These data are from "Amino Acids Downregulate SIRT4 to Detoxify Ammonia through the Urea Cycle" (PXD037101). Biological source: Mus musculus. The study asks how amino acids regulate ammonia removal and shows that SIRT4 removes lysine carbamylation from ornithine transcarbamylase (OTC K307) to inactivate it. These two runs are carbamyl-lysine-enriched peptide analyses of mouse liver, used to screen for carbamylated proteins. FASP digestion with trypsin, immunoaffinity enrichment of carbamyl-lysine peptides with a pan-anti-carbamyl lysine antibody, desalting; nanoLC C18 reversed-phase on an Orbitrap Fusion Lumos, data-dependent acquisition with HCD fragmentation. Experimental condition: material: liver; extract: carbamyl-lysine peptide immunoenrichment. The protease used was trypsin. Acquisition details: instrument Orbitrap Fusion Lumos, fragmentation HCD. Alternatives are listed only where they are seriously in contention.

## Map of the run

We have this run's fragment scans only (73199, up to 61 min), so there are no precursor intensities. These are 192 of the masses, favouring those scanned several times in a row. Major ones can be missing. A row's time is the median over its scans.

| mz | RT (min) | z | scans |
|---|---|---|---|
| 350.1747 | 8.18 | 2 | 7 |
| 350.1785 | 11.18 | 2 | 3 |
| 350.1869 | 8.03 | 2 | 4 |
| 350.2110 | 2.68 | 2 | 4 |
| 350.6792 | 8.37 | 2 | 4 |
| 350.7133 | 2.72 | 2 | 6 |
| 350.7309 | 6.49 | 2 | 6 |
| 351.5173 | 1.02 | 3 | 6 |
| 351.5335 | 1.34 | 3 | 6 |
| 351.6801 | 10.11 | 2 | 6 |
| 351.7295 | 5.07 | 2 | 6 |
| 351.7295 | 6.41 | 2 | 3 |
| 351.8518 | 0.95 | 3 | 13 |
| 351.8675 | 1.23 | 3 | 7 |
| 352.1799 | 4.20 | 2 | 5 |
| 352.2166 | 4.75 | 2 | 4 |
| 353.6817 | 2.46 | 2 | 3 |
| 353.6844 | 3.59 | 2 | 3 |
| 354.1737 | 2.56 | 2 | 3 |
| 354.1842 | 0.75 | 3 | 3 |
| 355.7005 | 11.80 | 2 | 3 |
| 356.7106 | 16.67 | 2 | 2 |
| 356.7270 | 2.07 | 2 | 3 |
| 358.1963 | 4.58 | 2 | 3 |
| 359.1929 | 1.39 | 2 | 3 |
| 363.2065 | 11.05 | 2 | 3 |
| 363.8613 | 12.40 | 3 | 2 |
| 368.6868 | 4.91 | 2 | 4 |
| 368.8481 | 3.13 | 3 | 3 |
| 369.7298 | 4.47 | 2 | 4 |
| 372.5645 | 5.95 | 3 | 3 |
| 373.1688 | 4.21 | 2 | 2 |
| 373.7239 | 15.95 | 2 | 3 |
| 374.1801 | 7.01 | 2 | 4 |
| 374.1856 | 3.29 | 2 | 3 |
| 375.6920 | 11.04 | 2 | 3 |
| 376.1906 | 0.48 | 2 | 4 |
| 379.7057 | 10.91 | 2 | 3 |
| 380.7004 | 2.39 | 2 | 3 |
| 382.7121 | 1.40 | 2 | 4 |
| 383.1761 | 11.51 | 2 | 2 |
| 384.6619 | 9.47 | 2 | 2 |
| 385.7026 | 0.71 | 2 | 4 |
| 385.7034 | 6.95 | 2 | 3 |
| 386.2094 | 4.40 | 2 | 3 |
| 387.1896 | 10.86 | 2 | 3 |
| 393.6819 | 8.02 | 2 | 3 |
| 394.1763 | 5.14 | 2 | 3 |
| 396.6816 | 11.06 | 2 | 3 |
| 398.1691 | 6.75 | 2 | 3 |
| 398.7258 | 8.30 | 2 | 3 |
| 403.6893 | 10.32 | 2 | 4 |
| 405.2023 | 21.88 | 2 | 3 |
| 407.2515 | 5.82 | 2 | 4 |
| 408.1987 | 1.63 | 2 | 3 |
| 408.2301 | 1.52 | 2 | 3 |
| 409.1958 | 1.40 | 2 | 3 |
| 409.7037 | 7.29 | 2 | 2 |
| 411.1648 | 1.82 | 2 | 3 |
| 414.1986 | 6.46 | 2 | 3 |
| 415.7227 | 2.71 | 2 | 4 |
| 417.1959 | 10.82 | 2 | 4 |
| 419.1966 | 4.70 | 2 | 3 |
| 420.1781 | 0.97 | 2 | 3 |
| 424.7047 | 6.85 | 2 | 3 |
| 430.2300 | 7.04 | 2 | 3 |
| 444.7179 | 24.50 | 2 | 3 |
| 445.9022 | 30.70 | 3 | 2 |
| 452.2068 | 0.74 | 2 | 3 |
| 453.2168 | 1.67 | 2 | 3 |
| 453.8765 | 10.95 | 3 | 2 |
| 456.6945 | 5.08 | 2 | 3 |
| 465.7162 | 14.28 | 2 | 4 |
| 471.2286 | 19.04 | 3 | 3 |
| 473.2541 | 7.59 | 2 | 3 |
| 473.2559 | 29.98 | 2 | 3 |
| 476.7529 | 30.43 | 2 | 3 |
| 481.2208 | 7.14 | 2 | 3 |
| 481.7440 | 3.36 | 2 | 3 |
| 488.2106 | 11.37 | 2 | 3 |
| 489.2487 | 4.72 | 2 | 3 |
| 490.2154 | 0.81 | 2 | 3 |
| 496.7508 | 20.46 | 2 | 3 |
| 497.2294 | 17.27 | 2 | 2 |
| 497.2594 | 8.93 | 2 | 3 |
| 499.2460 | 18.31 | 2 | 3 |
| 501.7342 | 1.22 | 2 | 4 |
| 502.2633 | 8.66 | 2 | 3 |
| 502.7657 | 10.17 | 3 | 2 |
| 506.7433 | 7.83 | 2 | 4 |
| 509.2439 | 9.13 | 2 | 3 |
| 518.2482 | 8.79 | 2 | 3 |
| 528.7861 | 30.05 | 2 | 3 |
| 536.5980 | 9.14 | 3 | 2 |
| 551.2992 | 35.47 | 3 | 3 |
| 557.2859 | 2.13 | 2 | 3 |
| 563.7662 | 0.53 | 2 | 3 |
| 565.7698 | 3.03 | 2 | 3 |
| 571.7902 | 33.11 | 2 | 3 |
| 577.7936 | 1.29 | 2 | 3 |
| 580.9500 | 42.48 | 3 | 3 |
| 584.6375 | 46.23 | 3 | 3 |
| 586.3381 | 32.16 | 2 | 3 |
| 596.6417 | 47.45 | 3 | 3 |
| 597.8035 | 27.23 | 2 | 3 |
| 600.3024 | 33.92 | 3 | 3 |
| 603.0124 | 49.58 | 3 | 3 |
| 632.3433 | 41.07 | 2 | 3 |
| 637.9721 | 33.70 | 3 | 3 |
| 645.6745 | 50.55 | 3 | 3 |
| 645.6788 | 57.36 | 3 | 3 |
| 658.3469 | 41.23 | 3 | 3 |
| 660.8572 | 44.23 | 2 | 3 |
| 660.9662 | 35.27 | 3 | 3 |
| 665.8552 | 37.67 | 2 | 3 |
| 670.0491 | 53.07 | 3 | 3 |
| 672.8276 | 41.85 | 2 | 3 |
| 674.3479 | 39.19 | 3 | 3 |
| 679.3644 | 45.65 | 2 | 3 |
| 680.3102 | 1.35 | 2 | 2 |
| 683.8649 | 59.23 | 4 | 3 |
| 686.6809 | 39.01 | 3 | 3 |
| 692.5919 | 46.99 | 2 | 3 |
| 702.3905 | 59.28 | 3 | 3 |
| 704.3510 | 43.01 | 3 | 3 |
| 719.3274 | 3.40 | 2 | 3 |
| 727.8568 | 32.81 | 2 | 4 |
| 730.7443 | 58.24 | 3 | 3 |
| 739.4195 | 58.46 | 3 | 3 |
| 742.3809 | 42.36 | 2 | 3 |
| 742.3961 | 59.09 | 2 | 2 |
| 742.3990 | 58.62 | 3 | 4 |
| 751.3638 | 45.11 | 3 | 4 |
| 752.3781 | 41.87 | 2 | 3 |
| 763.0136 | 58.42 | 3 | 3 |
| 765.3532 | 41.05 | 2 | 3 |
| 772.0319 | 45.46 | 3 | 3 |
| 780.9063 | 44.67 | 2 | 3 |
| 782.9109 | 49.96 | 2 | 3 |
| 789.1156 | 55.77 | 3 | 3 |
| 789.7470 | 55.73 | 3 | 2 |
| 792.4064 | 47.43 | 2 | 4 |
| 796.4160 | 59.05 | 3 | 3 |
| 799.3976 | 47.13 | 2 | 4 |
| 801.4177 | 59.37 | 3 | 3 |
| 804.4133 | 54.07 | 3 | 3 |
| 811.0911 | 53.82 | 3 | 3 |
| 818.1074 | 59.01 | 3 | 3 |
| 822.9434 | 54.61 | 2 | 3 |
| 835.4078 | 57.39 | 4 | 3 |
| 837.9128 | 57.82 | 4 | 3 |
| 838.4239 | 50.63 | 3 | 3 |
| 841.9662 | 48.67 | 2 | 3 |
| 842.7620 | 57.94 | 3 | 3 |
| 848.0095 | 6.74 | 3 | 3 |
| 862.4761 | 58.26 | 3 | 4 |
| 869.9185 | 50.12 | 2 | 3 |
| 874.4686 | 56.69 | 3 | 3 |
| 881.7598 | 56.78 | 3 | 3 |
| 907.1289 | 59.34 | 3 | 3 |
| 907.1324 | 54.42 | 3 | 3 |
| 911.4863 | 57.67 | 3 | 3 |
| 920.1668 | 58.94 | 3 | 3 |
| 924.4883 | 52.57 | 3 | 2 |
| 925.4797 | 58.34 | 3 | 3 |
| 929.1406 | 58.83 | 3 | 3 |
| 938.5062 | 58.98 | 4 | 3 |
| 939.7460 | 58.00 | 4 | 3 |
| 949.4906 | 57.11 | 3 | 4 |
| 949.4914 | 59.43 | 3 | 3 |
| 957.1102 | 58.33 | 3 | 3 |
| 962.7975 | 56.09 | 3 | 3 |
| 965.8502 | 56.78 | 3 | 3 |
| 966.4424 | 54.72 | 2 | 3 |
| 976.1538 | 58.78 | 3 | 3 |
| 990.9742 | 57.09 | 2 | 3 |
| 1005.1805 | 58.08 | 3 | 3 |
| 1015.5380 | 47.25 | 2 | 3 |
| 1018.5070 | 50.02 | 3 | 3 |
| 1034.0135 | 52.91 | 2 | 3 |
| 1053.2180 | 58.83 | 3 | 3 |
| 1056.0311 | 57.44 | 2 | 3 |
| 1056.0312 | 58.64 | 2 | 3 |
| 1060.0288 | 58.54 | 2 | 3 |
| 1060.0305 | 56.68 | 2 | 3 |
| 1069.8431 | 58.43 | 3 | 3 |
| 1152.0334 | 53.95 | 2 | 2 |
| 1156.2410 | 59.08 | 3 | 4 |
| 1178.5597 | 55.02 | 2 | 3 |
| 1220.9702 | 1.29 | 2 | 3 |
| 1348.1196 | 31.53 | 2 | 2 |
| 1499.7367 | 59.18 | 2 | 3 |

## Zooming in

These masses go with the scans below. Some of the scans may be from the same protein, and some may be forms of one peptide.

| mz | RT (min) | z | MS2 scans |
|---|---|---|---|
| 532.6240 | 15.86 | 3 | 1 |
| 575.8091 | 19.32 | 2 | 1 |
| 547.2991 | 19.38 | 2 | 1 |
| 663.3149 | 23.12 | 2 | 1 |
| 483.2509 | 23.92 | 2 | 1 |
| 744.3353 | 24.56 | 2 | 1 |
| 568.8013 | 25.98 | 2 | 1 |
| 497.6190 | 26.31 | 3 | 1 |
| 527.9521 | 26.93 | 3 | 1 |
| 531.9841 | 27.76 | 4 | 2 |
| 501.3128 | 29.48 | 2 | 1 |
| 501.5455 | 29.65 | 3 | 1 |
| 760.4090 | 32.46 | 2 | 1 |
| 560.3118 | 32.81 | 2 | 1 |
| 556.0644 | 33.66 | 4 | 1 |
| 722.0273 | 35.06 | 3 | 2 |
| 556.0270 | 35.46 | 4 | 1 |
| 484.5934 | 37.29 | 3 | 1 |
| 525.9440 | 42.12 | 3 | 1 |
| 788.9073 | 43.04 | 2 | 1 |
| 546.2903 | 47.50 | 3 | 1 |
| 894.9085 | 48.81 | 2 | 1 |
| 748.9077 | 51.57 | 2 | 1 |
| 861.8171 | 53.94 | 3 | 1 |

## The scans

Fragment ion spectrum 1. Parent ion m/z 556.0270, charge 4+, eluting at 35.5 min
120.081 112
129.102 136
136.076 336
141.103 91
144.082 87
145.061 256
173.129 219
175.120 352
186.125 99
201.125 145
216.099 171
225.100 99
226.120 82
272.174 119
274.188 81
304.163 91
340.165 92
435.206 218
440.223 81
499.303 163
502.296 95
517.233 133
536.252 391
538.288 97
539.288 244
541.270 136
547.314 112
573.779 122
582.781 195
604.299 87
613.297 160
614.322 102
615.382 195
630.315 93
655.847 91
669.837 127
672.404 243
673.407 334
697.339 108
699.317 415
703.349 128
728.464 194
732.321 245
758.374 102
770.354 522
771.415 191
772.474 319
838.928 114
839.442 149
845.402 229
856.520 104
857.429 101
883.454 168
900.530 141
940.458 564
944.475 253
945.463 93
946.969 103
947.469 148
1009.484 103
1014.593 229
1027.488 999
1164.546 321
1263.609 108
Ion assignments:
1027.488,y9
940.458,y8
770.354,y6
699.317,y5
536.252,y4
175.120,y1
136.076,imm Y
1164.546,y10
145.061,internal SG
845.402,b8
173.129,a2
435.206,y3
582.781,y10(2+)
216.099,internal SGA
947.469,y16(2+) isotope
201.125,b2
703.349,y19(3+)
669.837,b13(2+)
573.779,y10-H2O(2+)
838.928,y14(2+)
1263.609,y11
1009.484,y9-H2O
946.969,y16(2+)
225.100,internal HS
304.163,y2
Putative peptide: ISGASEK[+57.0215]DIVHSGLAYTMER
Reliability: leaning, 70%
From: Glutamate dehydrogenase 1, mitochondrial (Glud1, P26443), if the peptide is right

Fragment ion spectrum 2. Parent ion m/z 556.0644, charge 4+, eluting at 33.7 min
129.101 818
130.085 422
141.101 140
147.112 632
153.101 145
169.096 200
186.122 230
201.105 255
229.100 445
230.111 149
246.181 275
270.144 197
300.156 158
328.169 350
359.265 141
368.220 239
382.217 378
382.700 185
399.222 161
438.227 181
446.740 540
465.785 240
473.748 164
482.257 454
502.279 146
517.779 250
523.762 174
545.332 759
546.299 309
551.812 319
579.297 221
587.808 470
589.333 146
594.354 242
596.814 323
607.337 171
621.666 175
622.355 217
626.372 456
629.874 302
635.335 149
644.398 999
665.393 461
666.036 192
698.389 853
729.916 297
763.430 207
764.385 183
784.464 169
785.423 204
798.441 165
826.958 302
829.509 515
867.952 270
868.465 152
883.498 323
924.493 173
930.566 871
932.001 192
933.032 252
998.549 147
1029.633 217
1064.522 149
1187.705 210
Ion assignments:
644.398,y6
930.566,y8
698.389,y20(3+)
129.101,y1-H2O
545.332,y5
147.112,y1
446.740,b8(2+)
829.509,y7
587.808,b12-H2O(2+)
665.393,y13(2+)
626.372,b6
482.257,b9(2+)
229.100,internal PM
130.085,y1-NH3
382.217,b7(2+)
328.169,internal PMV
596.814,b12(2+)
883.498,y17(2+)
551.812,p-NH3(4+)
629.874,y12(2+)
826.958,y16(2+)
729.916,y14(2+)
246.181,y2
201.105,internal PM-CO
933.032,y18(2+)
517.779,b10(2+)
594.354,y11(2+)
465.785,y8(2+)
1029.633,y9
622.355,y18(3+)
1187.705,y11
763.430,b7
932.001,b18(2+)
666.036,y19(3+)
438.227,b8-NH3(2+)
621.666,b18(3+)
798.441,y15(2+)
473.748,b9-NH3(2+)
399.222,internal VGEL
300.156,internal GEL
635.335,internal PMVLGH
998.549,y19(2+)
589.333,y17(3+)
359.265,y3
Putative peptide: KPMVLGHEAAGTVTK[+57.0215]VGELVK
Reliability: fairly confident, 90%
From: Sorbitol dehydrogenase (Sord, Q64442)

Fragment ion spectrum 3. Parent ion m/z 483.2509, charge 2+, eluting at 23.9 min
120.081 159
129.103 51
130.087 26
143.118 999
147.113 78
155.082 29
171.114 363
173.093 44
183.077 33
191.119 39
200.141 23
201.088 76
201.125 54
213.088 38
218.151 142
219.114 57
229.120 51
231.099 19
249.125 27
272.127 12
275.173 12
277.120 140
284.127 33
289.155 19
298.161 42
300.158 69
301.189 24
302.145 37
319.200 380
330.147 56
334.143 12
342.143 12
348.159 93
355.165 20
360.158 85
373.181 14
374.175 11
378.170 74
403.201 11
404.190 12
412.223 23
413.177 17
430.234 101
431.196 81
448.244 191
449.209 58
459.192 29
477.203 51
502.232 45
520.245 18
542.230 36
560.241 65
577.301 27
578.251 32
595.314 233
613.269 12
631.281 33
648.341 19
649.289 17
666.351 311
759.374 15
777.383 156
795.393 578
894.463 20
Ion assignments:
143.118,a2
795.393,y7
319.200,y3
171.114,b2
666.351,y6
595.314,y5
448.244,y4
120.081,imm F
777.383,y7-H2O
218.151,y2
277.120,internal FE
430.234,y4-H2O
348.159,internal EAF
360.158,internal FET-H2O
147.113,y1
201.088,internal EA
378.170,internal FET
300.158,b3
449.209,internal AFET
219.114,internal AF
330.147,internal EAF-H2O
201.125,y2-NH3
129.103,y1-H2O
229.120,internal VE
477.203,internal EAFE
173.093,internal TA
298.161,y5(2+)
191.119,internal AF-CO
213.088,internal ET-H2O
183.077,internal EA-H2O
155.082,internal TA-H2O
249.125,internal FE-CO
577.301,y5-H2O
130.087,y1-NH3
301.189,y3-H2O
200.141,y2-H2O
894.463,y8
231.099,internal ET
648.341,y6-H2O
289.155,y5-H2O(2+)
Putative peptide: AVEAFETAK
Reliability: confident, 99%
From: Sorbitol dehydrogenase (Sord, Q64442)

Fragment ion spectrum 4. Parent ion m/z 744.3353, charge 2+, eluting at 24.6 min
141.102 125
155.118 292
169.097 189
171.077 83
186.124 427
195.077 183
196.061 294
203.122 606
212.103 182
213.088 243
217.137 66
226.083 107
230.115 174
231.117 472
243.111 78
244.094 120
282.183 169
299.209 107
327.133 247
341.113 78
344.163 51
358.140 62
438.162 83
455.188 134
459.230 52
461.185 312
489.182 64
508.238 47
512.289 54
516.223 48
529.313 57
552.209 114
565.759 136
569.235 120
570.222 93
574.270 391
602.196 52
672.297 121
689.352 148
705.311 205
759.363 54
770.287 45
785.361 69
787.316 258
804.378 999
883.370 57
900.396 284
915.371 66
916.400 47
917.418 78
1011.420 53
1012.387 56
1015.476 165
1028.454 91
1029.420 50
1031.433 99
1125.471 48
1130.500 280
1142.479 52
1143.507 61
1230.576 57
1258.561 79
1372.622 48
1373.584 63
Ion assignments:
804.378,b6
203.122,a2
231.117,b2
574.270,internal IK[+57.0215]C[+57.0215]D
461.185,internal K[+57.0215]C[+57.0215]D
1130.500,b9
327.133,internal DPN
213.088,y2-NH3
212.103,y2-H2O
230.115,y2
1015.476,b8
689.352,b5
565.759,b9(2+)
455.188,y4-H2O
569.235,y5-H2O
570.222,y5-NH3
1258.561,b10
358.140,internal NDQ
529.313,b4
512.289,b4-NH3
1372.622,b11
508.238,b8(2+)
Putative peptide: VMIK[+57.0215]C[+57.0215]DPNDQNP
Reliability: leaning, 75%
From: Sorbitol dehydrogenase (Sord, Q64442), if the peptide is right

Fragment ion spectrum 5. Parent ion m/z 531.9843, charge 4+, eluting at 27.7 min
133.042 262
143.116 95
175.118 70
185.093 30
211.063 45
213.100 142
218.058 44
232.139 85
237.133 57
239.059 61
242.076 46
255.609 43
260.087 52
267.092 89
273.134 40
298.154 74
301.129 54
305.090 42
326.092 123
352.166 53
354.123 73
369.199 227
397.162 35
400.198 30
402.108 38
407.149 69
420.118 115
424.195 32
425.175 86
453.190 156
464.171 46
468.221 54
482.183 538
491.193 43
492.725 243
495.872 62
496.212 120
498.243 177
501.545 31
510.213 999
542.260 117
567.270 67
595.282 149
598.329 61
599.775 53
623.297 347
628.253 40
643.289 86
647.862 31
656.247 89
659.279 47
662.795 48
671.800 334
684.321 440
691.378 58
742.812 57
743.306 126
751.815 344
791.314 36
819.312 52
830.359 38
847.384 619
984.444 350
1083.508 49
Ion assignments:
510.213,b5
847.384,y6
684.321,y5
984.444,y7
623.297,b6
751.815,y12(2+)
671.800,y11(2+)
133.042,imm C(cam)
492.725,y7(2+)
369.199,y3
498.243,y4
453.190,b4
743.306,y12-NH3(2+)
542.260,y8(2+)
420.118,internal C[+57.0215]GSD
267.092,b2-H2O
643.289,y10(2+)
232.139,y2
354.123,b3
175.118,y1
742.812,y12-H2O(2+)
237.133,internal VH
301.129,internal HY
599.775,y9(2+)
260.087,internal GSD
1083.508,y8
662.795,y11-H2O(2+)
242.076,internal GSD-H2O
218.058,internal C[+57.0215]G
255.609,b5(2+)
305.090,internal C[+57.0215]GS
273.134,internal HY-CO
830.359,y6-NH3
424.195,y6(2+)
501.545,y12(3+)
400.198,internal VHY
Putative peptide: M[+15.9949]HS[-18.0106]VGIC[+57.0215]GSDVHYWEHGR
Reliability: leaning, 70%
From: Sorbitol dehydrogenase (Sord, Q64442), if the peptide is right

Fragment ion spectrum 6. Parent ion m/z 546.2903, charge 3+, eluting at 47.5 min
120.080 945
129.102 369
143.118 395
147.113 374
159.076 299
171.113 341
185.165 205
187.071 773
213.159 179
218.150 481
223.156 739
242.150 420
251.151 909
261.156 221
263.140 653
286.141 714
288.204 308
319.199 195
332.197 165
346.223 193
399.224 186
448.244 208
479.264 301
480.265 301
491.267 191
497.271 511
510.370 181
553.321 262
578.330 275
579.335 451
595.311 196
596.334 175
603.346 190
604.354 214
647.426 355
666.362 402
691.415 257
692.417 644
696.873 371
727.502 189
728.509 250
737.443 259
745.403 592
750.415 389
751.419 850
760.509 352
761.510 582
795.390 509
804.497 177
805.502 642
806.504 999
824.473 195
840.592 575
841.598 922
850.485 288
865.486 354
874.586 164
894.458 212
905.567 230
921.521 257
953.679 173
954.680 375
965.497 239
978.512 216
Compared with scan 3, the neutral mass is about 671.36 Da heavier. Recurring here: scan 3's y1, y2, y3, y4, y5, y7 and y8.
Ion assignments:
120.080,imm F
745.403,y13(2+)
497.271,y13(3+)
795.390,y7
218.150,y2
147.113,y1
696.873,y12(2+)
129.102,y1-H2O
965.497,y9
894.458,y8
448.244,y4
595.311,y5
824.473,b7-H2O
319.199,y3
Putative peptide: FPLEK[+57.0215]AVEAFETAK
Reliability: leaning, 70%
From: Sorbitol dehydrogenase (Sord, Q64442), if the peptide is right

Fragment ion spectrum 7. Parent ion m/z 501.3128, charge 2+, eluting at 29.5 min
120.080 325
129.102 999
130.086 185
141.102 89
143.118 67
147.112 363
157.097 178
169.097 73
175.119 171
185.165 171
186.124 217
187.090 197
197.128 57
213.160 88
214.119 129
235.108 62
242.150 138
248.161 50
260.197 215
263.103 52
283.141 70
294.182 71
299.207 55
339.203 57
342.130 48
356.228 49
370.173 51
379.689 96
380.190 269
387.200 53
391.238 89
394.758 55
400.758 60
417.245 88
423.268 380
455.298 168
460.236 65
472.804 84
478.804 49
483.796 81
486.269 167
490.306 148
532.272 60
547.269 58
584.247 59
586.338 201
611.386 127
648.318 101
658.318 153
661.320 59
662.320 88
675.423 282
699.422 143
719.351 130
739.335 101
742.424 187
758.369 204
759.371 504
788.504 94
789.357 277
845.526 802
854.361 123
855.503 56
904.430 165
Ion assignments:
129.102,a2
845.526,y7
423.268,y7(2+)
147.112,y1
675.423,y5
186.124,a3
260.197,y2
742.424,b7
130.086,y1-NH3
157.097,b2
455.298,internal VGLK[+57.0215]
490.306,y4
214.119,b3
611.386,b6
788.504,y6
391.238,y3
472.804,y8(2+)
855.503,b8
299.207,internal LK[+57.0215]
394.758,y6(2+)
356.228,internal GLK[+57.0215]
Putative peptide: GVGLK[+57.0215]VMIK
Reliability: leaning, 75%
From: Sorbitol dehydrogenase (Sord, Q64442), if the peptide is right

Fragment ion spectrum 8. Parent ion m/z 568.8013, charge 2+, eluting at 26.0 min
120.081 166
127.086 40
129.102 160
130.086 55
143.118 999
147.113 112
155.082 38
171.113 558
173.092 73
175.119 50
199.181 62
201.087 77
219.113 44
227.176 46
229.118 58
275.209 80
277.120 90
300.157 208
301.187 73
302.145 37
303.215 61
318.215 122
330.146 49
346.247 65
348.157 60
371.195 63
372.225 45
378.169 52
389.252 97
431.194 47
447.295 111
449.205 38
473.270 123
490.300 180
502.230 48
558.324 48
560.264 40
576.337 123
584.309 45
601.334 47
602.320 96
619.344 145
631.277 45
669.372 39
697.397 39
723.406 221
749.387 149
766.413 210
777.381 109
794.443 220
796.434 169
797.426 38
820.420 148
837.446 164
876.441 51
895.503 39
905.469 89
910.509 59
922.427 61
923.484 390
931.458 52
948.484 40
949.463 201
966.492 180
Relative to scan 3, the neutral mass is about 171.10 Da heavier. Recurring here: scan 3's b2, b3 and y1. Moved by the same mass: scan 3's y2 to 389.252 (y3 here), y3 to 490.300 (y4 here), y4 to 619.344 (y5 here), y5 to 766.413 (y6 here), y6 to 837.446 (y7 here).
Ion assignments:
143.118,a2
171.113,b2
766.413,y6
300.157,b3
949.463,y8-NH3
966.492,y8
490.300,y4
120.081,imm F
837.446,y7
129.102,y1-H2O
749.387,y6-NH3
820.420,y7-NH3
619.344,y5
473.270,y4-NH3
318.215,y2
147.113,y1
389.252,y3
602.320,y5-NH3
277.120,internal FE
201.087,internal EA
301.187,y2-NH3
173.092,internal TA
371.195,b4
348.157,internal EAF
229.118,internal VE
130.086,y1-NH3
378.169,internal FET
330.146,internal EAF-H2O
601.334,y5-H2O
372.225,y3-NH3
219.113,internal AF
948.484,y8-H2O
449.205,internal AFET
155.082,internal TA-H2O
Putative peptide: AVEAFETAK[+43.0058]K
Reliability: fairly confident, 90%
From: Sorbitol dehydrogenase (Sord, Q64442)

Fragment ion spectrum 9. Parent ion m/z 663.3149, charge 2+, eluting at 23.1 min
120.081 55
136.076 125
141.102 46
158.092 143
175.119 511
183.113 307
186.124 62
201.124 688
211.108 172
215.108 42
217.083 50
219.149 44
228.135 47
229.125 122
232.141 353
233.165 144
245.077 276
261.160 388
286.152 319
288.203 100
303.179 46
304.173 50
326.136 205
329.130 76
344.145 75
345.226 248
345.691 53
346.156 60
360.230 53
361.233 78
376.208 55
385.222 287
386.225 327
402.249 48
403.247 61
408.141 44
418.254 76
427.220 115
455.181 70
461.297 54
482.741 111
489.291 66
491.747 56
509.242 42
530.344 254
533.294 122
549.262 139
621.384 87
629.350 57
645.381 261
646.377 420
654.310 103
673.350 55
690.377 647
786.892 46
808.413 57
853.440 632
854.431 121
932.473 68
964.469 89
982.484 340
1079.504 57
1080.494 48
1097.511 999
Ion assignments:
1097.511,y8
201.124,a2
690.377,y5
853.440,y6
175.119,y1
232.141,y2
982.484,y7
245.077,internal DE
530.344,y4
345.226,y3
326.136,b3-H2O
211.108,b2-H2O
158.092,y1-NH3
549.262,y8(2+)
136.076,imm Y
427.220,y6(2+)
482.741,y7-H2O(2+)
654.310,p-H2O(2+)
964.469,y7-H2O
344.145,b3
455.181,b4-H2O
346.156,internal C[+57.0215]K[+57.0215]
1079.504,y8-H2O
491.747,y7(2+)
673.350,y5-NH3
345.691,y5(2+)
217.083,internal DE-CO
1080.494,y8-NH3
408.141,internal DEY
Putative peptide: EVDEYC[+57.0215]K[+57.0215]IGR
Reliability: leaning, 70%
From: Sorbitol dehydrogenase (Sord, Q64442), if the peptide is right

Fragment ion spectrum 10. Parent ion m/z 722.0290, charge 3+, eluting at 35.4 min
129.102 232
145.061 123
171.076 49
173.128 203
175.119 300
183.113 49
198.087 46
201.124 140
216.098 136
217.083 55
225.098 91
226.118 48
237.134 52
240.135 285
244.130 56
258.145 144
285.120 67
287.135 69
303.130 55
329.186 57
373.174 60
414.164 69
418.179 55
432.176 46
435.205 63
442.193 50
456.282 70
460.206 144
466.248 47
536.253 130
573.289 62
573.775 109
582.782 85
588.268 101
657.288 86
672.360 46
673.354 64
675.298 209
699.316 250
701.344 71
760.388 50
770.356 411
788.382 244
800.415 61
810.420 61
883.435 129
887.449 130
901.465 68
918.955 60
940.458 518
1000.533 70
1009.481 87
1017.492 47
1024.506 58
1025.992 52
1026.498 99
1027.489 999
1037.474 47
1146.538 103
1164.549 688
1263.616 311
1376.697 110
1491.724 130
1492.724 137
Ion assignments:
1027.489,y9
1164.549,y10
940.458,y8
770.356,y6
1263.616,y11
175.119,y1
240.135,b3-H2O
699.316,y5
788.382,b8
173.128,a2
258.145,b3
460.206,internal SEKD
201.124,b2
1492.724,y13 isotope
216.098,internal SGA
1491.724,y13
536.253,y4
883.435,y7
145.061,internal SG
1376.697,y12
573.775,y10-H2O(2+)
1146.538,y10-H2O
1026.498,y19(2+) isotope
225.098,internal HS
1009.481,y9-H2O
582.782,y10(2+)
456.282,internal KDIV
1000.533,b10
287.135,y2-NH3
901.465,b9
673.354,b7
435.205,y3
810.420,y14(2+)
373.174,internal EKD
329.186,b4
244.130,internal KD
217.083,internal SE
418.179,y3-NH3
303.130,internal SGAS
237.134,internal VH
1025.992,y19(2+)
760.388,a8
183.113,b2-H2O
1017.492,y19-NH3(2+)
198.087,internal SGA-H2O
Putative peptide: ISGASEKDIVHSGLAYTMER
Reliability: confident, 99%
From: Glutamate dehydrogenase 1, mitochondrial (Glud1, P26443)

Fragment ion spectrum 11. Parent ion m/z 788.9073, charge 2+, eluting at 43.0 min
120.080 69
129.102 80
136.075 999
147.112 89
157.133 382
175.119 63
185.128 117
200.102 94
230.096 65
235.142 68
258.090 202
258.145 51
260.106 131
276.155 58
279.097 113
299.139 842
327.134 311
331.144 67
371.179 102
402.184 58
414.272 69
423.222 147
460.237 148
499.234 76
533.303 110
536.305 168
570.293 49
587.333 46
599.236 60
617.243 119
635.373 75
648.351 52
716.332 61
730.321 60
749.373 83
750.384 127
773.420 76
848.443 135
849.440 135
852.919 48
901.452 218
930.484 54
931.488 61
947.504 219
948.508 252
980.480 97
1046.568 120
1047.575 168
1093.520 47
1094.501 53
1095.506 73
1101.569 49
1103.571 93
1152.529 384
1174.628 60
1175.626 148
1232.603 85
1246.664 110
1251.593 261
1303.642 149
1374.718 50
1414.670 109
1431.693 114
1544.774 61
Ion assignments:
948.508,y9 isotope
947.504,y9
1175.626,y11
849.440,y8 isotope
848.443,y8
260.106,b3
1046.568,y10
533.303,y5
1246.664,y12
749.373,y7
331.144,b4
175.119,y1
931.488,y9-NH3 isotope
402.184,b5
930.484,y9-NH3
1374.718,y14
Putative peptide: AMGAAQ[+0.9840]VVVTDLSASR
Reliability: fairly confident, 95%
From: Sorbitol dehydrogenase (Sord, Q64442)

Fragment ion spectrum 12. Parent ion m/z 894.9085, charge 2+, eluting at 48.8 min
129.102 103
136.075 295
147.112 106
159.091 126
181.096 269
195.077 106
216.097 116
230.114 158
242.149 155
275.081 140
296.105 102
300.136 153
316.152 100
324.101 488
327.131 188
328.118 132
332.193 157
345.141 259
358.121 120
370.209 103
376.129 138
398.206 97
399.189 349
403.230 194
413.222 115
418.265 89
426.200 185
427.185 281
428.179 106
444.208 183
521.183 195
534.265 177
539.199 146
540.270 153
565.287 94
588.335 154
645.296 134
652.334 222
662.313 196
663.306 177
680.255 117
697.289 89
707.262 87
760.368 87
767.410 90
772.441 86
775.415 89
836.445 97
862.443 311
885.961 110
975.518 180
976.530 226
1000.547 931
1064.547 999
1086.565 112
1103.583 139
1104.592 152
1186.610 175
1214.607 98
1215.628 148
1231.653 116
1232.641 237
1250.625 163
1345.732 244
Ion assignments:
1064.547,y10
1000.547,y10-CH4SO
324.101,b2
136.075,imm Y
652.334,y6
521.183,b4-H2O
1250.625,y11
588.335,y6-CH4SO
300.136,internal PMA
539.199,b4
376.129,internal C[+57.0215]NT
159.091,imm W
413.222,internal PMAI
147.112,y1
129.102,y1-H2O
296.105,a2
836.445,y8
418.265,y4
707.262,b5-H2O
Putative peptide: YC[+57.0215]NTWPMAISM[+15.9949]LASK
Reliability: confident, 99%
From: Sorbitol dehydrogenase (Sord, Q64442)
Another precursor seems to contribute: QTDVLQQLSIQMANAK (2+), giving b2 230.114, y3 332.193, b3 345.141, y4 403.230, b4 444.208, y7 775.415, y8 862.443, y10 1103.583, y11 1231.653

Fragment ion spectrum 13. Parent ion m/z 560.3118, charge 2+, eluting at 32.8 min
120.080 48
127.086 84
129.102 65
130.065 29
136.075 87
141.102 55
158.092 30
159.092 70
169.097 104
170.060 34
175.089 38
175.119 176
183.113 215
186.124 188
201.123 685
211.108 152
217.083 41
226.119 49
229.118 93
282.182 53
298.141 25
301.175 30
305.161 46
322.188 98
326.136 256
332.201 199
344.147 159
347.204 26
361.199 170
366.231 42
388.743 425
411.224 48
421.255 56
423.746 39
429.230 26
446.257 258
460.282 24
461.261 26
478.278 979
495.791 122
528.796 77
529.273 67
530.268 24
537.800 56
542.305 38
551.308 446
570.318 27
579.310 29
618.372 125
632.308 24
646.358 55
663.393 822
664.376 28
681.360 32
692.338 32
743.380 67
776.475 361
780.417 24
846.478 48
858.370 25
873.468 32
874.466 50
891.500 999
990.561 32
Ion assignments:
891.500,y7
478.278,y4
663.393,y5
201.123,a2
551.308,p-H2O(2+)
388.743,y6(2+)
776.475,y6
446.257,y7(2+)
326.136,b3-H2O
332.201,y5(2+)
175.119,y1
344.147,b3
211.108,b2-H2O
495.791,y8(2+)
322.188,y2
229.118,b2
421.255,y3
120.080,imm F
305.161,y2-NH3
681.360,b6-H2O
158.092,y1-NH3
Putative peptide: EVDIK[+57.0215]GVFR
Reliability: fairly confident, 90%
From: Sorbitol dehydrogenase (Sord, Q64442)

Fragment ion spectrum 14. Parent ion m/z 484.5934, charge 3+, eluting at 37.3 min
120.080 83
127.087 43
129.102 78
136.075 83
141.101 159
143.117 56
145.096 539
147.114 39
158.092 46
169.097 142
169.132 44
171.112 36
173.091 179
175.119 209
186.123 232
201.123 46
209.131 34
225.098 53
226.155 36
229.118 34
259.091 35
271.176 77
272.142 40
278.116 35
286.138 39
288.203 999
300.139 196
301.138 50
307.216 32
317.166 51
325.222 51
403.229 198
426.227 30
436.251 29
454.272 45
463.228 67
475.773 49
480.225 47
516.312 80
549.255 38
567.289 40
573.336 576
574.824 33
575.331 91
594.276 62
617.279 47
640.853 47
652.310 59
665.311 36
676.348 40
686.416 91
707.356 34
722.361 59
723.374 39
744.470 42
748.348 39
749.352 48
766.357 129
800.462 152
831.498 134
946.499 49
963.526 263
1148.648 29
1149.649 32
Ion assignments:
288.203,y2
573.336,y5
145.096,a2
963.526,y8
175.119,y1
403.229,y3
173.091,b2
800.462,y7
766.357,b6
686.416,y6
136.075,imm Y
516.312,y4
271.176,y2-NH3
463.228,internal K[+57.0215]YN
652.310,b5
143.117,internal LG-CO
317.166,internal MK[+57.0215]
946.499,y8-NH3
480.225,internal MK[+57.0215]Y
158.092,y1-NH3
201.123,internal LD-CO
286.138,internal GLD
748.348,b6-H2O
171.112,internal LG
229.118,internal LD
574.824,y9(2+)
1149.649,y9 isotope
1148.648,y9
Putative peptide: TAMK[+57.0215]YNLGLDLR
Reliability: fairly confident, 90%
From: Glutamate dehydrogenase 1, mitochondrial (Glud1, P26443)

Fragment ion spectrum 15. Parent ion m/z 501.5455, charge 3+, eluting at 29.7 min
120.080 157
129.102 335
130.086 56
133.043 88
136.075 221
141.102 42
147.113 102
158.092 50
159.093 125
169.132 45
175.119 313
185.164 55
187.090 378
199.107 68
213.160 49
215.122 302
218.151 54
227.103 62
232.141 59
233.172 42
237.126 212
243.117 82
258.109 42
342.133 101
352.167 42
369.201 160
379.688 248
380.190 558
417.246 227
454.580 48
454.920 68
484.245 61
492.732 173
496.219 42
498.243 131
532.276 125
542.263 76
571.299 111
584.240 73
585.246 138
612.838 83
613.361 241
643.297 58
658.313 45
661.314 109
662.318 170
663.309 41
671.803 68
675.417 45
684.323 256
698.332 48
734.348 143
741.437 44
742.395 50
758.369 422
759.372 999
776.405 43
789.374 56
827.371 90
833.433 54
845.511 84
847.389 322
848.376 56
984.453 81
Ion assignments:
847.389,y6
175.119,y1
684.323,y5
136.075,imm Y
492.732,y7(2+)
369.201,y3
498.243,y4
159.093,imm W
133.043,a1
984.453,y7
542.263,y8(2+)
671.803,y11(2+)
232.141,y2
643.297,y10(2+)
158.092,y1-NH3
Putative peptide: C[+57.0215]GSDVHYWEHGR
Reliability: confident, 99%
From: Sorbitol dehydrogenase (Sord, Q64442)

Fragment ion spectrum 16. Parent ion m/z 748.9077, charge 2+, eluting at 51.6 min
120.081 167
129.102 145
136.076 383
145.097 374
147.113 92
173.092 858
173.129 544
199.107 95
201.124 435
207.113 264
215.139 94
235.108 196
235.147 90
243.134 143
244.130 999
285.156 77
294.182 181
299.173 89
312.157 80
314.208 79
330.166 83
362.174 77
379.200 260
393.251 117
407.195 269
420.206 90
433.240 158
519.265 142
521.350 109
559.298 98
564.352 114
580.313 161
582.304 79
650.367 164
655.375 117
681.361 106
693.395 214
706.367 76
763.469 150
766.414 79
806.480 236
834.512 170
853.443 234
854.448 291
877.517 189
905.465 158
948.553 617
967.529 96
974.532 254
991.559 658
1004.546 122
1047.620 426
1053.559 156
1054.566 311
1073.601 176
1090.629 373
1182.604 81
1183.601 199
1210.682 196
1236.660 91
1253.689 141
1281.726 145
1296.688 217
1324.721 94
Ion assignments:
244.130,b3
173.092,b2
991.559,y8
136.076,imm Y
145.097,a2
1090.629,y9
407.195,b4
207.113,internal AY-CO
379.200,a4
974.532,y8-NH3
806.480,y6
693.395,y5
235.108,internal AY
877.517,y7
294.182,y2
1073.601,y9-NH3
120.081,imm F
129.102,y1-H2O
243.134,internal IE
1253.689,y10
393.251,y3
564.352,y4
1324.721,y11
215.139,internal IE-CO
147.113,y1
1236.660,y10-NH3
299.173,internal NAI
285.156,internal VNA
Putative peptide: TAAYVNAIEK[+43.0058]VFK
Reliability: fairly confident, 90%
From: Glutamate dehydrogenase 1, mitochondrial (Glud1, P26443)

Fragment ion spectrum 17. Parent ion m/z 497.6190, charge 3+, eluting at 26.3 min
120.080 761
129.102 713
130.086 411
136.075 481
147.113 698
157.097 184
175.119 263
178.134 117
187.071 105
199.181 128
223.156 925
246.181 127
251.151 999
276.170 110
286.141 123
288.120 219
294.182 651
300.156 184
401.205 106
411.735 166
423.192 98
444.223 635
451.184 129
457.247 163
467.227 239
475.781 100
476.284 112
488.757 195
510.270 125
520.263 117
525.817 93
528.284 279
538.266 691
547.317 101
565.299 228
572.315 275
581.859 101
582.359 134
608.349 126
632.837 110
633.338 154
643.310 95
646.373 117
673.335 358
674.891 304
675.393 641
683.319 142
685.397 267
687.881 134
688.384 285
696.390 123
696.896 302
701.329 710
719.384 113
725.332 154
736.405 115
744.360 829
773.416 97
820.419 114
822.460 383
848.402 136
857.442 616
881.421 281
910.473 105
Ion assignments:
129.102,a2
444.223,y4
822.460,y7
572.315,y5
685.397,y6
175.119,y1
157.097,b2
411.735,y7(2+)
687.881,y12-NH3(2+)
286.141,b3
696.390,y12(2+)
Putative peptide: VGELVK[+43.0058]HLKPGDR
Reliability: tentative, 40%
Close rivals: [+43.0058]-VGELVKHLKPGDR (doubtful, 5%)
From: Sorbitol dehydrogenase (Sord, Q64442), if the peptide is right

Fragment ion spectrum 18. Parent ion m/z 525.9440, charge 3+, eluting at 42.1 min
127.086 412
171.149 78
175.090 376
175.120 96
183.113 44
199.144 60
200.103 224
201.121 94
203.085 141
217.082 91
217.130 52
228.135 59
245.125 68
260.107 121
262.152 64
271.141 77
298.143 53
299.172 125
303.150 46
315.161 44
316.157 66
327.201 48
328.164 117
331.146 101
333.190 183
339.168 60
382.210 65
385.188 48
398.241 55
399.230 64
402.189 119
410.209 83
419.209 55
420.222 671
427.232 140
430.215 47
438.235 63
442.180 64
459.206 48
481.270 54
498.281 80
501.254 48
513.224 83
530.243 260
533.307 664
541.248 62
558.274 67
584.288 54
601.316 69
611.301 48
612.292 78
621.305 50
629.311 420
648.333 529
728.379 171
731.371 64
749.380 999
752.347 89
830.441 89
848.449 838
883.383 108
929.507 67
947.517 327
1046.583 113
Compared with scan 11, the neutral mass is about 0.99 Da lighter. Shared peaks include that scan's b3, b4, y1, y5, y7, y8, y9 and y10.
Ion assignments:
749.380,y7
848.449,y8
420.222,y4
533.307,y5
648.333,y6
629.311,b7
175.090,a2
947.517,y9
530.243,b6
200.103,internal AQ
333.190,y3
728.379,b8
203.085,b2
299.172,internal AQV
260.107,b3
328.164,internal GAAQ
1046.583,y10
331.146,b4
175.120,y1
217.082,internal TD
830.441,y8-H2O
171.149,internal VV-CO
271.141,internal AAQ
601.316,a7
245.125,y2-NH3
929.507,y9-H2O
262.152,y2
731.371,y7-H2O
199.144,internal VV
228.135,internal QV
398.241,internal AQVV
611.301,b7-H2O
327.201,internal QVV
303.150,a4
Putative peptide: AMGAAQVVVTDLSASR
Reliability: confident, 99%
From: Sorbitol dehydrogenase (Sord, Q64442)

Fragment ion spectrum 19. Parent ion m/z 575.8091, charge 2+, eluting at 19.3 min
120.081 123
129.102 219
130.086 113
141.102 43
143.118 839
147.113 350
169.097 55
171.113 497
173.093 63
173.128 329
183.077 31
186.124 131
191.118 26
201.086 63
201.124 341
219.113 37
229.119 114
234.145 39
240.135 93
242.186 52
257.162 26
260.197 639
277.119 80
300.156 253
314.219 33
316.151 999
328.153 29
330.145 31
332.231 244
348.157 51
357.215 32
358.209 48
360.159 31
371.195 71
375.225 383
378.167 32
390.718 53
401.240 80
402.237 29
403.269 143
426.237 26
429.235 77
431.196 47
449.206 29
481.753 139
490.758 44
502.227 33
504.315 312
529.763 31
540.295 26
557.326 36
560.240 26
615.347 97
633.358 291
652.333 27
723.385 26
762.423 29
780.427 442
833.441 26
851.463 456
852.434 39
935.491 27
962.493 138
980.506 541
Relative to scan 8, this peptide measures about 14.02 Da heavier. The peaks in common include scan 8's b2, b3, b4 and y1. Shifted by that mass: scan 8's y2 to 332.231, y3 to 403.269, y4 to 504.315, y5 to 633.358, y6 to 780.427.
Ion assignments:
143.118,a2
980.506,y8
171.113,b2
851.463,y7
780.427,y6
147.113,y1
201.124,internal VE-CO
504.315,y4
633.358,y5
300.156,b3
332.231,y2
129.102,y1-H2O
403.269,y3
481.753,y8-H2O(2+)
962.493,y8-H2O
120.081,imm F
229.119,internal VE
130.086,y1-NH3
615.347,y5-H2O
277.119,internal FE
371.195,b4
201.086,internal EA
173.093,internal TA
390.718,y6(2+)
348.157,internal EAF
358.209,internal TAK[+57.0215]
490.758,y8(2+)
219.113,internal AF
314.219,y2-H2O
378.167,internal FET
330.145,internal EAF-H2O
360.159,internal FET-H2O
183.077,internal EA-H2O
762.423,y6-H2O
449.206,internal AFET
426.237,y7(2+)
257.162,internal AK[+57.0215]
191.118,internal AF-CO
540.295,y9(2+)
Putative peptide: AVEAFETAK[+57.0215]K
Reliability: fairly confident, 90%
From: Sorbitol dehydrogenase (Sord, Q64442)

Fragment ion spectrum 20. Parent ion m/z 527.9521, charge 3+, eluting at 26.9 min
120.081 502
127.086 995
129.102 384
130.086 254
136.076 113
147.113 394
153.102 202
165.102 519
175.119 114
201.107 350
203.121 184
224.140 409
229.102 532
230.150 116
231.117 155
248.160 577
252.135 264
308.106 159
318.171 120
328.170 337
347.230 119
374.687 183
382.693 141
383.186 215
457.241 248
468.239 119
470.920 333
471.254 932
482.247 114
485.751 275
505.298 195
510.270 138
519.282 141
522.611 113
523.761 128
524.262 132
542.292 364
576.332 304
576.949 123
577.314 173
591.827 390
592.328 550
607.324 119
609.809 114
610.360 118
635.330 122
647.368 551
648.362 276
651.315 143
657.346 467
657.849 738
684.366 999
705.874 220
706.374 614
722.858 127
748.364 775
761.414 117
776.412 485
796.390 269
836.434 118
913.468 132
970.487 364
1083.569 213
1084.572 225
Ion assignments:
657.849,y13(2+) isotope
248.160,y2
647.368,y7
592.328,y12(2+) isotope
776.412,y8
657.346,y13(2+)
147.113,y1
591.827,y12(2+)
129.102,y1-H2O
542.292,y11(2+)
970.487,y10
328.170,internal PMV
470.920,y14(3+)
576.332,y6
485.751,y10(2+)
252.135,b2-NH3
130.086,y1-NH3
457.241,y9(2+)
1084.572,y11 isotope
705.874,y14(2+)
1083.569,y11
505.298,y5
913.468,y9
635.330,internal PMVLGH
468.239,b8(2+)
347.230,y3
230.150,y2-H2O
482.247,b4-NH3
609.809,b12-NH3(2+)
Putative peptide: K[+43.0058]PMVLGHEAAGTVTK
Reliability: fairly confident, 90%
From: Sorbitol dehydrogenase (Sord, Q64442)

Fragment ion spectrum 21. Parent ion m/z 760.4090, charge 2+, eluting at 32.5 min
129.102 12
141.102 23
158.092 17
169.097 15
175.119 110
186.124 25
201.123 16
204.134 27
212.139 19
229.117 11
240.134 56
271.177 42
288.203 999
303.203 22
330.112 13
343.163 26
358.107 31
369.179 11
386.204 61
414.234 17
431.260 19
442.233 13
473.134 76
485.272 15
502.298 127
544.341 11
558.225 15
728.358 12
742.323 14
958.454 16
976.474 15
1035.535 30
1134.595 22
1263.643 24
Ion assignments:
386.204,b3
240.134,b2-NH3
1035.535,y10
204.134,y2
186.124,y2-H2O
1263.643,y12
303.203,y3
431.260,y4
414.234,y4-NH3
958.454,b9-H2O
976.474,b9
485.272,b4
728.358,b7
129.102,y1-H2O
369.179,b3-NH3
544.341,y5
Putative peptide: AK[+57.0215]EVGADFTIQVGK
Reliability: leaning, 65%
Close rivals: [+57.0215]-AKEVGADFTIQVGK (doubtful, 10%)
From: Sorbitol dehydrogenase (Sord, Q64442), if the peptide is right

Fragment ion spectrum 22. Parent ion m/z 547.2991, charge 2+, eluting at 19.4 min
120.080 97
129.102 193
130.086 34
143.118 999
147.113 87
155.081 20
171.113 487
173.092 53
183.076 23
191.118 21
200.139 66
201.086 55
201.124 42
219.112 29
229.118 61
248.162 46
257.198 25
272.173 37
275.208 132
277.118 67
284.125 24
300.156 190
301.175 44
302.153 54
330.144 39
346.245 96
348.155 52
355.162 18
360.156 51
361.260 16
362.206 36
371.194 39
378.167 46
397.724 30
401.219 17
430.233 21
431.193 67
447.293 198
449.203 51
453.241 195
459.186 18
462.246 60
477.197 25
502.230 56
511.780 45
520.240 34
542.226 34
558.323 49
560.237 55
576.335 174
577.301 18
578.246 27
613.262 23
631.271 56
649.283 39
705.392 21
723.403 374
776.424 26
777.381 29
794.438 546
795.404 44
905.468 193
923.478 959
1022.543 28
Against scan 19, this peptide measures about 57.02 Da lighter. Shared peaks include that scan's b2, b3, b4 and y1. Shifted by that mass: that scan's y2 to 275.208, y3 to 346.245, y4 to 447.293, y5 to 576.335, y6 to 723.403.
Ion assignments:
143.118,a2
923.478,y8
794.438,y7
171.113,b2
723.403,y6
447.293,y4
453.241,y8-H2O(2+)
905.468,y8-H2O
129.102,y1-H2O
300.156,b3
576.335,y5
275.208,y2
120.080,imm F
346.245,y3
147.113,y1
277.118,internal FE
200.139,internal AK
229.118,internal VE
462.246,y8(2+)
201.086,internal EA
173.092,internal TA
348.155,internal EAF
360.156,internal FET-H2O
449.203,internal AFET
558.323,y5-H2O
378.167,internal FET
511.780,y9(2+)
201.124,internal VE-CO
330.144,internal EAF-H2O
371.194,b4
362.206,y6(2+)
130.086,y1-NH3
397.724,y7(2+)
219.112,internal AF
1022.543,y9
776.424,y7-H2O
477.197,internal EAFE
257.198,y2-H2O
183.076,internal EA-H2O
191.118,internal AF-CO
705.392,y6-H2O
430.233,internal ETAK
155.081,internal TA-H2O
Putative peptide: AVEAFETAKK
Reliability: confident, 99%
From: Sorbitol dehydrogenase (Sord, Q64442)

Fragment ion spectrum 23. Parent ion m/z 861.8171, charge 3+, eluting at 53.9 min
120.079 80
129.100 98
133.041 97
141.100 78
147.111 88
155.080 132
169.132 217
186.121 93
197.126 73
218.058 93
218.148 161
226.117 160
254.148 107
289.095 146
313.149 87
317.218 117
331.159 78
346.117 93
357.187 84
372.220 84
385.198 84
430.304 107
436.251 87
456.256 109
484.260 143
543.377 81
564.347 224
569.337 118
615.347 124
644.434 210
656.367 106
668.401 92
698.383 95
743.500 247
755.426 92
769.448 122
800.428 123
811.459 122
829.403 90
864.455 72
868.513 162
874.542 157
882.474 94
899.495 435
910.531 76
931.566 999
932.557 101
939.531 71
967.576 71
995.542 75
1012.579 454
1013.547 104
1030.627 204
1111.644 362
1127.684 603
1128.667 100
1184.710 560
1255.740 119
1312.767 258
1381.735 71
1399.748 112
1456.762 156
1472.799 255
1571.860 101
Ion assignments:
931.566,y9
1127.684,y11
1184.710,y12
1012.579,b10
899.495,b9
1111.644,b11
1312.767,y14
1472.799,y15
743.500,y7
564.347,y11(2+)
169.132,internal PV-CO
644.434,y6
1030.627,y10
218.148,y2
226.117,b3-H2O
874.542,y8
1456.762,b15
289.095,internal C[+57.0215]GA
484.260,internal PVGMV
155.080,internal GP
800.428,b8
1255.740,y13
317.218,y3
1399.748,b14
456.256,internal GNK[+57.0215]V
254.148,internal GPV
430.304,y4
1571.860,y16
129.100,y1-H2O
133.041,imm C(cam)
882.474,b9-NH3
218.058,internal C[+57.0215]G
346.117,internal C[+57.0215]GAG
147.111,y1
313.149,b4-H2O
357.187,internal GNK[+57.0215]
543.377,y5
331.159,b4
995.542,b10-NH3
197.126,internal PV
1381.735,b14-H2O
Putative peptide: GSVSLGNK[+57.0215]VLVC[+57.0215]GAGPVGMVTLLVAK
Reliability: leaning, 70%
From: Sorbitol dehydrogenase (Sord, Q64442), if the peptide is right

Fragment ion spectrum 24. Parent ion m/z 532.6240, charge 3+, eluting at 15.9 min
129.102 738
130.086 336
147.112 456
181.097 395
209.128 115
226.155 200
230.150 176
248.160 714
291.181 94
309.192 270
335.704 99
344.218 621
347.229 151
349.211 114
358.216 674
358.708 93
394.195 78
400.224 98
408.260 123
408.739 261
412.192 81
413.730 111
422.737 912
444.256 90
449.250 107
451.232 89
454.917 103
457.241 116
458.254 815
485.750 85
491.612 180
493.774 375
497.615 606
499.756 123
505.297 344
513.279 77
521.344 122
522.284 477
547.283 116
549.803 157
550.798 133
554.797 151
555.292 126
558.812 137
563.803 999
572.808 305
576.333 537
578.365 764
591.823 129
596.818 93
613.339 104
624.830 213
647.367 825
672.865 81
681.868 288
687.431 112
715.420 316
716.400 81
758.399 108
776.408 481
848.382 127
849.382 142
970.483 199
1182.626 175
Ion assignments:
647.367,y7
129.102,y1-H2O
248.160,y2
576.333,y6
776.408,y8
147.112,y1
505.297,y5
130.086,y1-NH3
970.483,y10
230.150,y2-H2O
1182.626,y12
347.229,y3
591.823,y12(2+)
457.241,y9(2+)
758.399,y8-H2O
485.750,y10(2+)
513.279,b4
Putative peptide: K[+57.0215]PMVLGHEAAGTVTK
Reliability: tentative, 50%
Close rivals: KPM[+57.0215]VLGHEAAGTVTK (doubtful, 30%); [+57.0215]-KPMVLGHEAAGTVTK (doubtful, 5%)
From: Sorbitol dehydrogenase (Sord, Q64442)

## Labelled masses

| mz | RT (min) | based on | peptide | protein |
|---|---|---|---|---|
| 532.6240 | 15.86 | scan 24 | K[+57.0215]PMVLGHEAAGTVTK (site uncertain) | Sord |
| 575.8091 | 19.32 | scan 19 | AVEAFETAK[+57.0215]K | Sord |
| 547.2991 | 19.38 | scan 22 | AVEAFETAKK | Sord |
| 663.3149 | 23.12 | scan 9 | EVDEYC[+57.0215]K[+57.0215]IGR (uncertain) | Sord, if the peptide is right |
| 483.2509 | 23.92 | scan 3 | AVEAFETAK | Sord |
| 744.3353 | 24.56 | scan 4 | VMIK[+57.0215]C[+57.0215]DPNDQNP (uncertain) | Sord, if the peptide is right |
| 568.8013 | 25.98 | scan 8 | AVEAFETAK[+43.0058]K | Sord |
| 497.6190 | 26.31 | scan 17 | VGELVK[+43.0058]HLKPGDR (only a guess) | Sord, if the peptide is right |
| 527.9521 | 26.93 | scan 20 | K[+43.0058]PMVLGHEAAGTVTK | Sord |
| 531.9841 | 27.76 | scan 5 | M[+15.9949]HS[-18.0106]VGIC[+57.0215]GSDVHYWEHGR (uncertain) | Sord, if the peptide is right |
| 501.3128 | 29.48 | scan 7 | GVGLK[+57.0215]VMIK (uncertain) | Sord, if the peptide is right |
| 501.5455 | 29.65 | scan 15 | C[+57.0215]GSDVHYWEHGR | Sord |
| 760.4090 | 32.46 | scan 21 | AK[+57.0215]EVGADFTIQVGK (uncertain) | Sord, if the peptide is right |
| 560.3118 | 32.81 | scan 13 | EVDIK[+57.0215]GVFR | Sord |
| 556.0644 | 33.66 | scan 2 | KPMVLGHEAAGTVTK[+57.0215]VGELVK | Sord |
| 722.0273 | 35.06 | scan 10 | ISGASEKDIVHSGLAYTMER | Glud1 |
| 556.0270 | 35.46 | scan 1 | ISGASEK[+57.0215]DIVHSGLAYTMER (uncertain) | Glud1, if the peptide is right |
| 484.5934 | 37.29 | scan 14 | TAMK[+57.0215]YNLGLDLR | Glud1 |
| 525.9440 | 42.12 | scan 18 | AMGAAQVVVTDLSASR | Sord |
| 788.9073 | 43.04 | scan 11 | AMGAAQ[+0.9840]VVVTDLSASR | Sord |
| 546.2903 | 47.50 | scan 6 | FPLEK[+57.0215]AVEAFETAK (uncertain) | Sord, if the peptide is right |
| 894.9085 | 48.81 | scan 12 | YC[+57.0215]NTWPMAISM[+15.9949]LASK | Sord |
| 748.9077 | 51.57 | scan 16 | TAAYVNAIEK[+43.0058]VFK | Glud1 |
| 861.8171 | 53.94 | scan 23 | GSVSLGNK[+57.0215]VLVC[+57.0215]GAGPVGMVTLLVAK (uncertain) | Sord, if the peptide is right |

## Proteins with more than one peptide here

- Scans 2, 3, 8, 11, 12, 13, 15, 18, 19, 20, 22 and 24: 8 peptides of Sorbitol dehydrogenase (Sord, Q64442). These scans cover residues 45-56, 64-84, 194-209, 291-314 and 331-340 of its 357 residues. Scans 4, 5, 6, 7, 9, 17, 21 and 23 may belong here too.
- Scans 10, 14 and 16: 3 peptides of Glutamate dehydrogenase 1, mitochondrial (Glud1, P26443). These scans cover residues 497-516 and 524-548 of its 558 residues. Scan 1 may belong here too.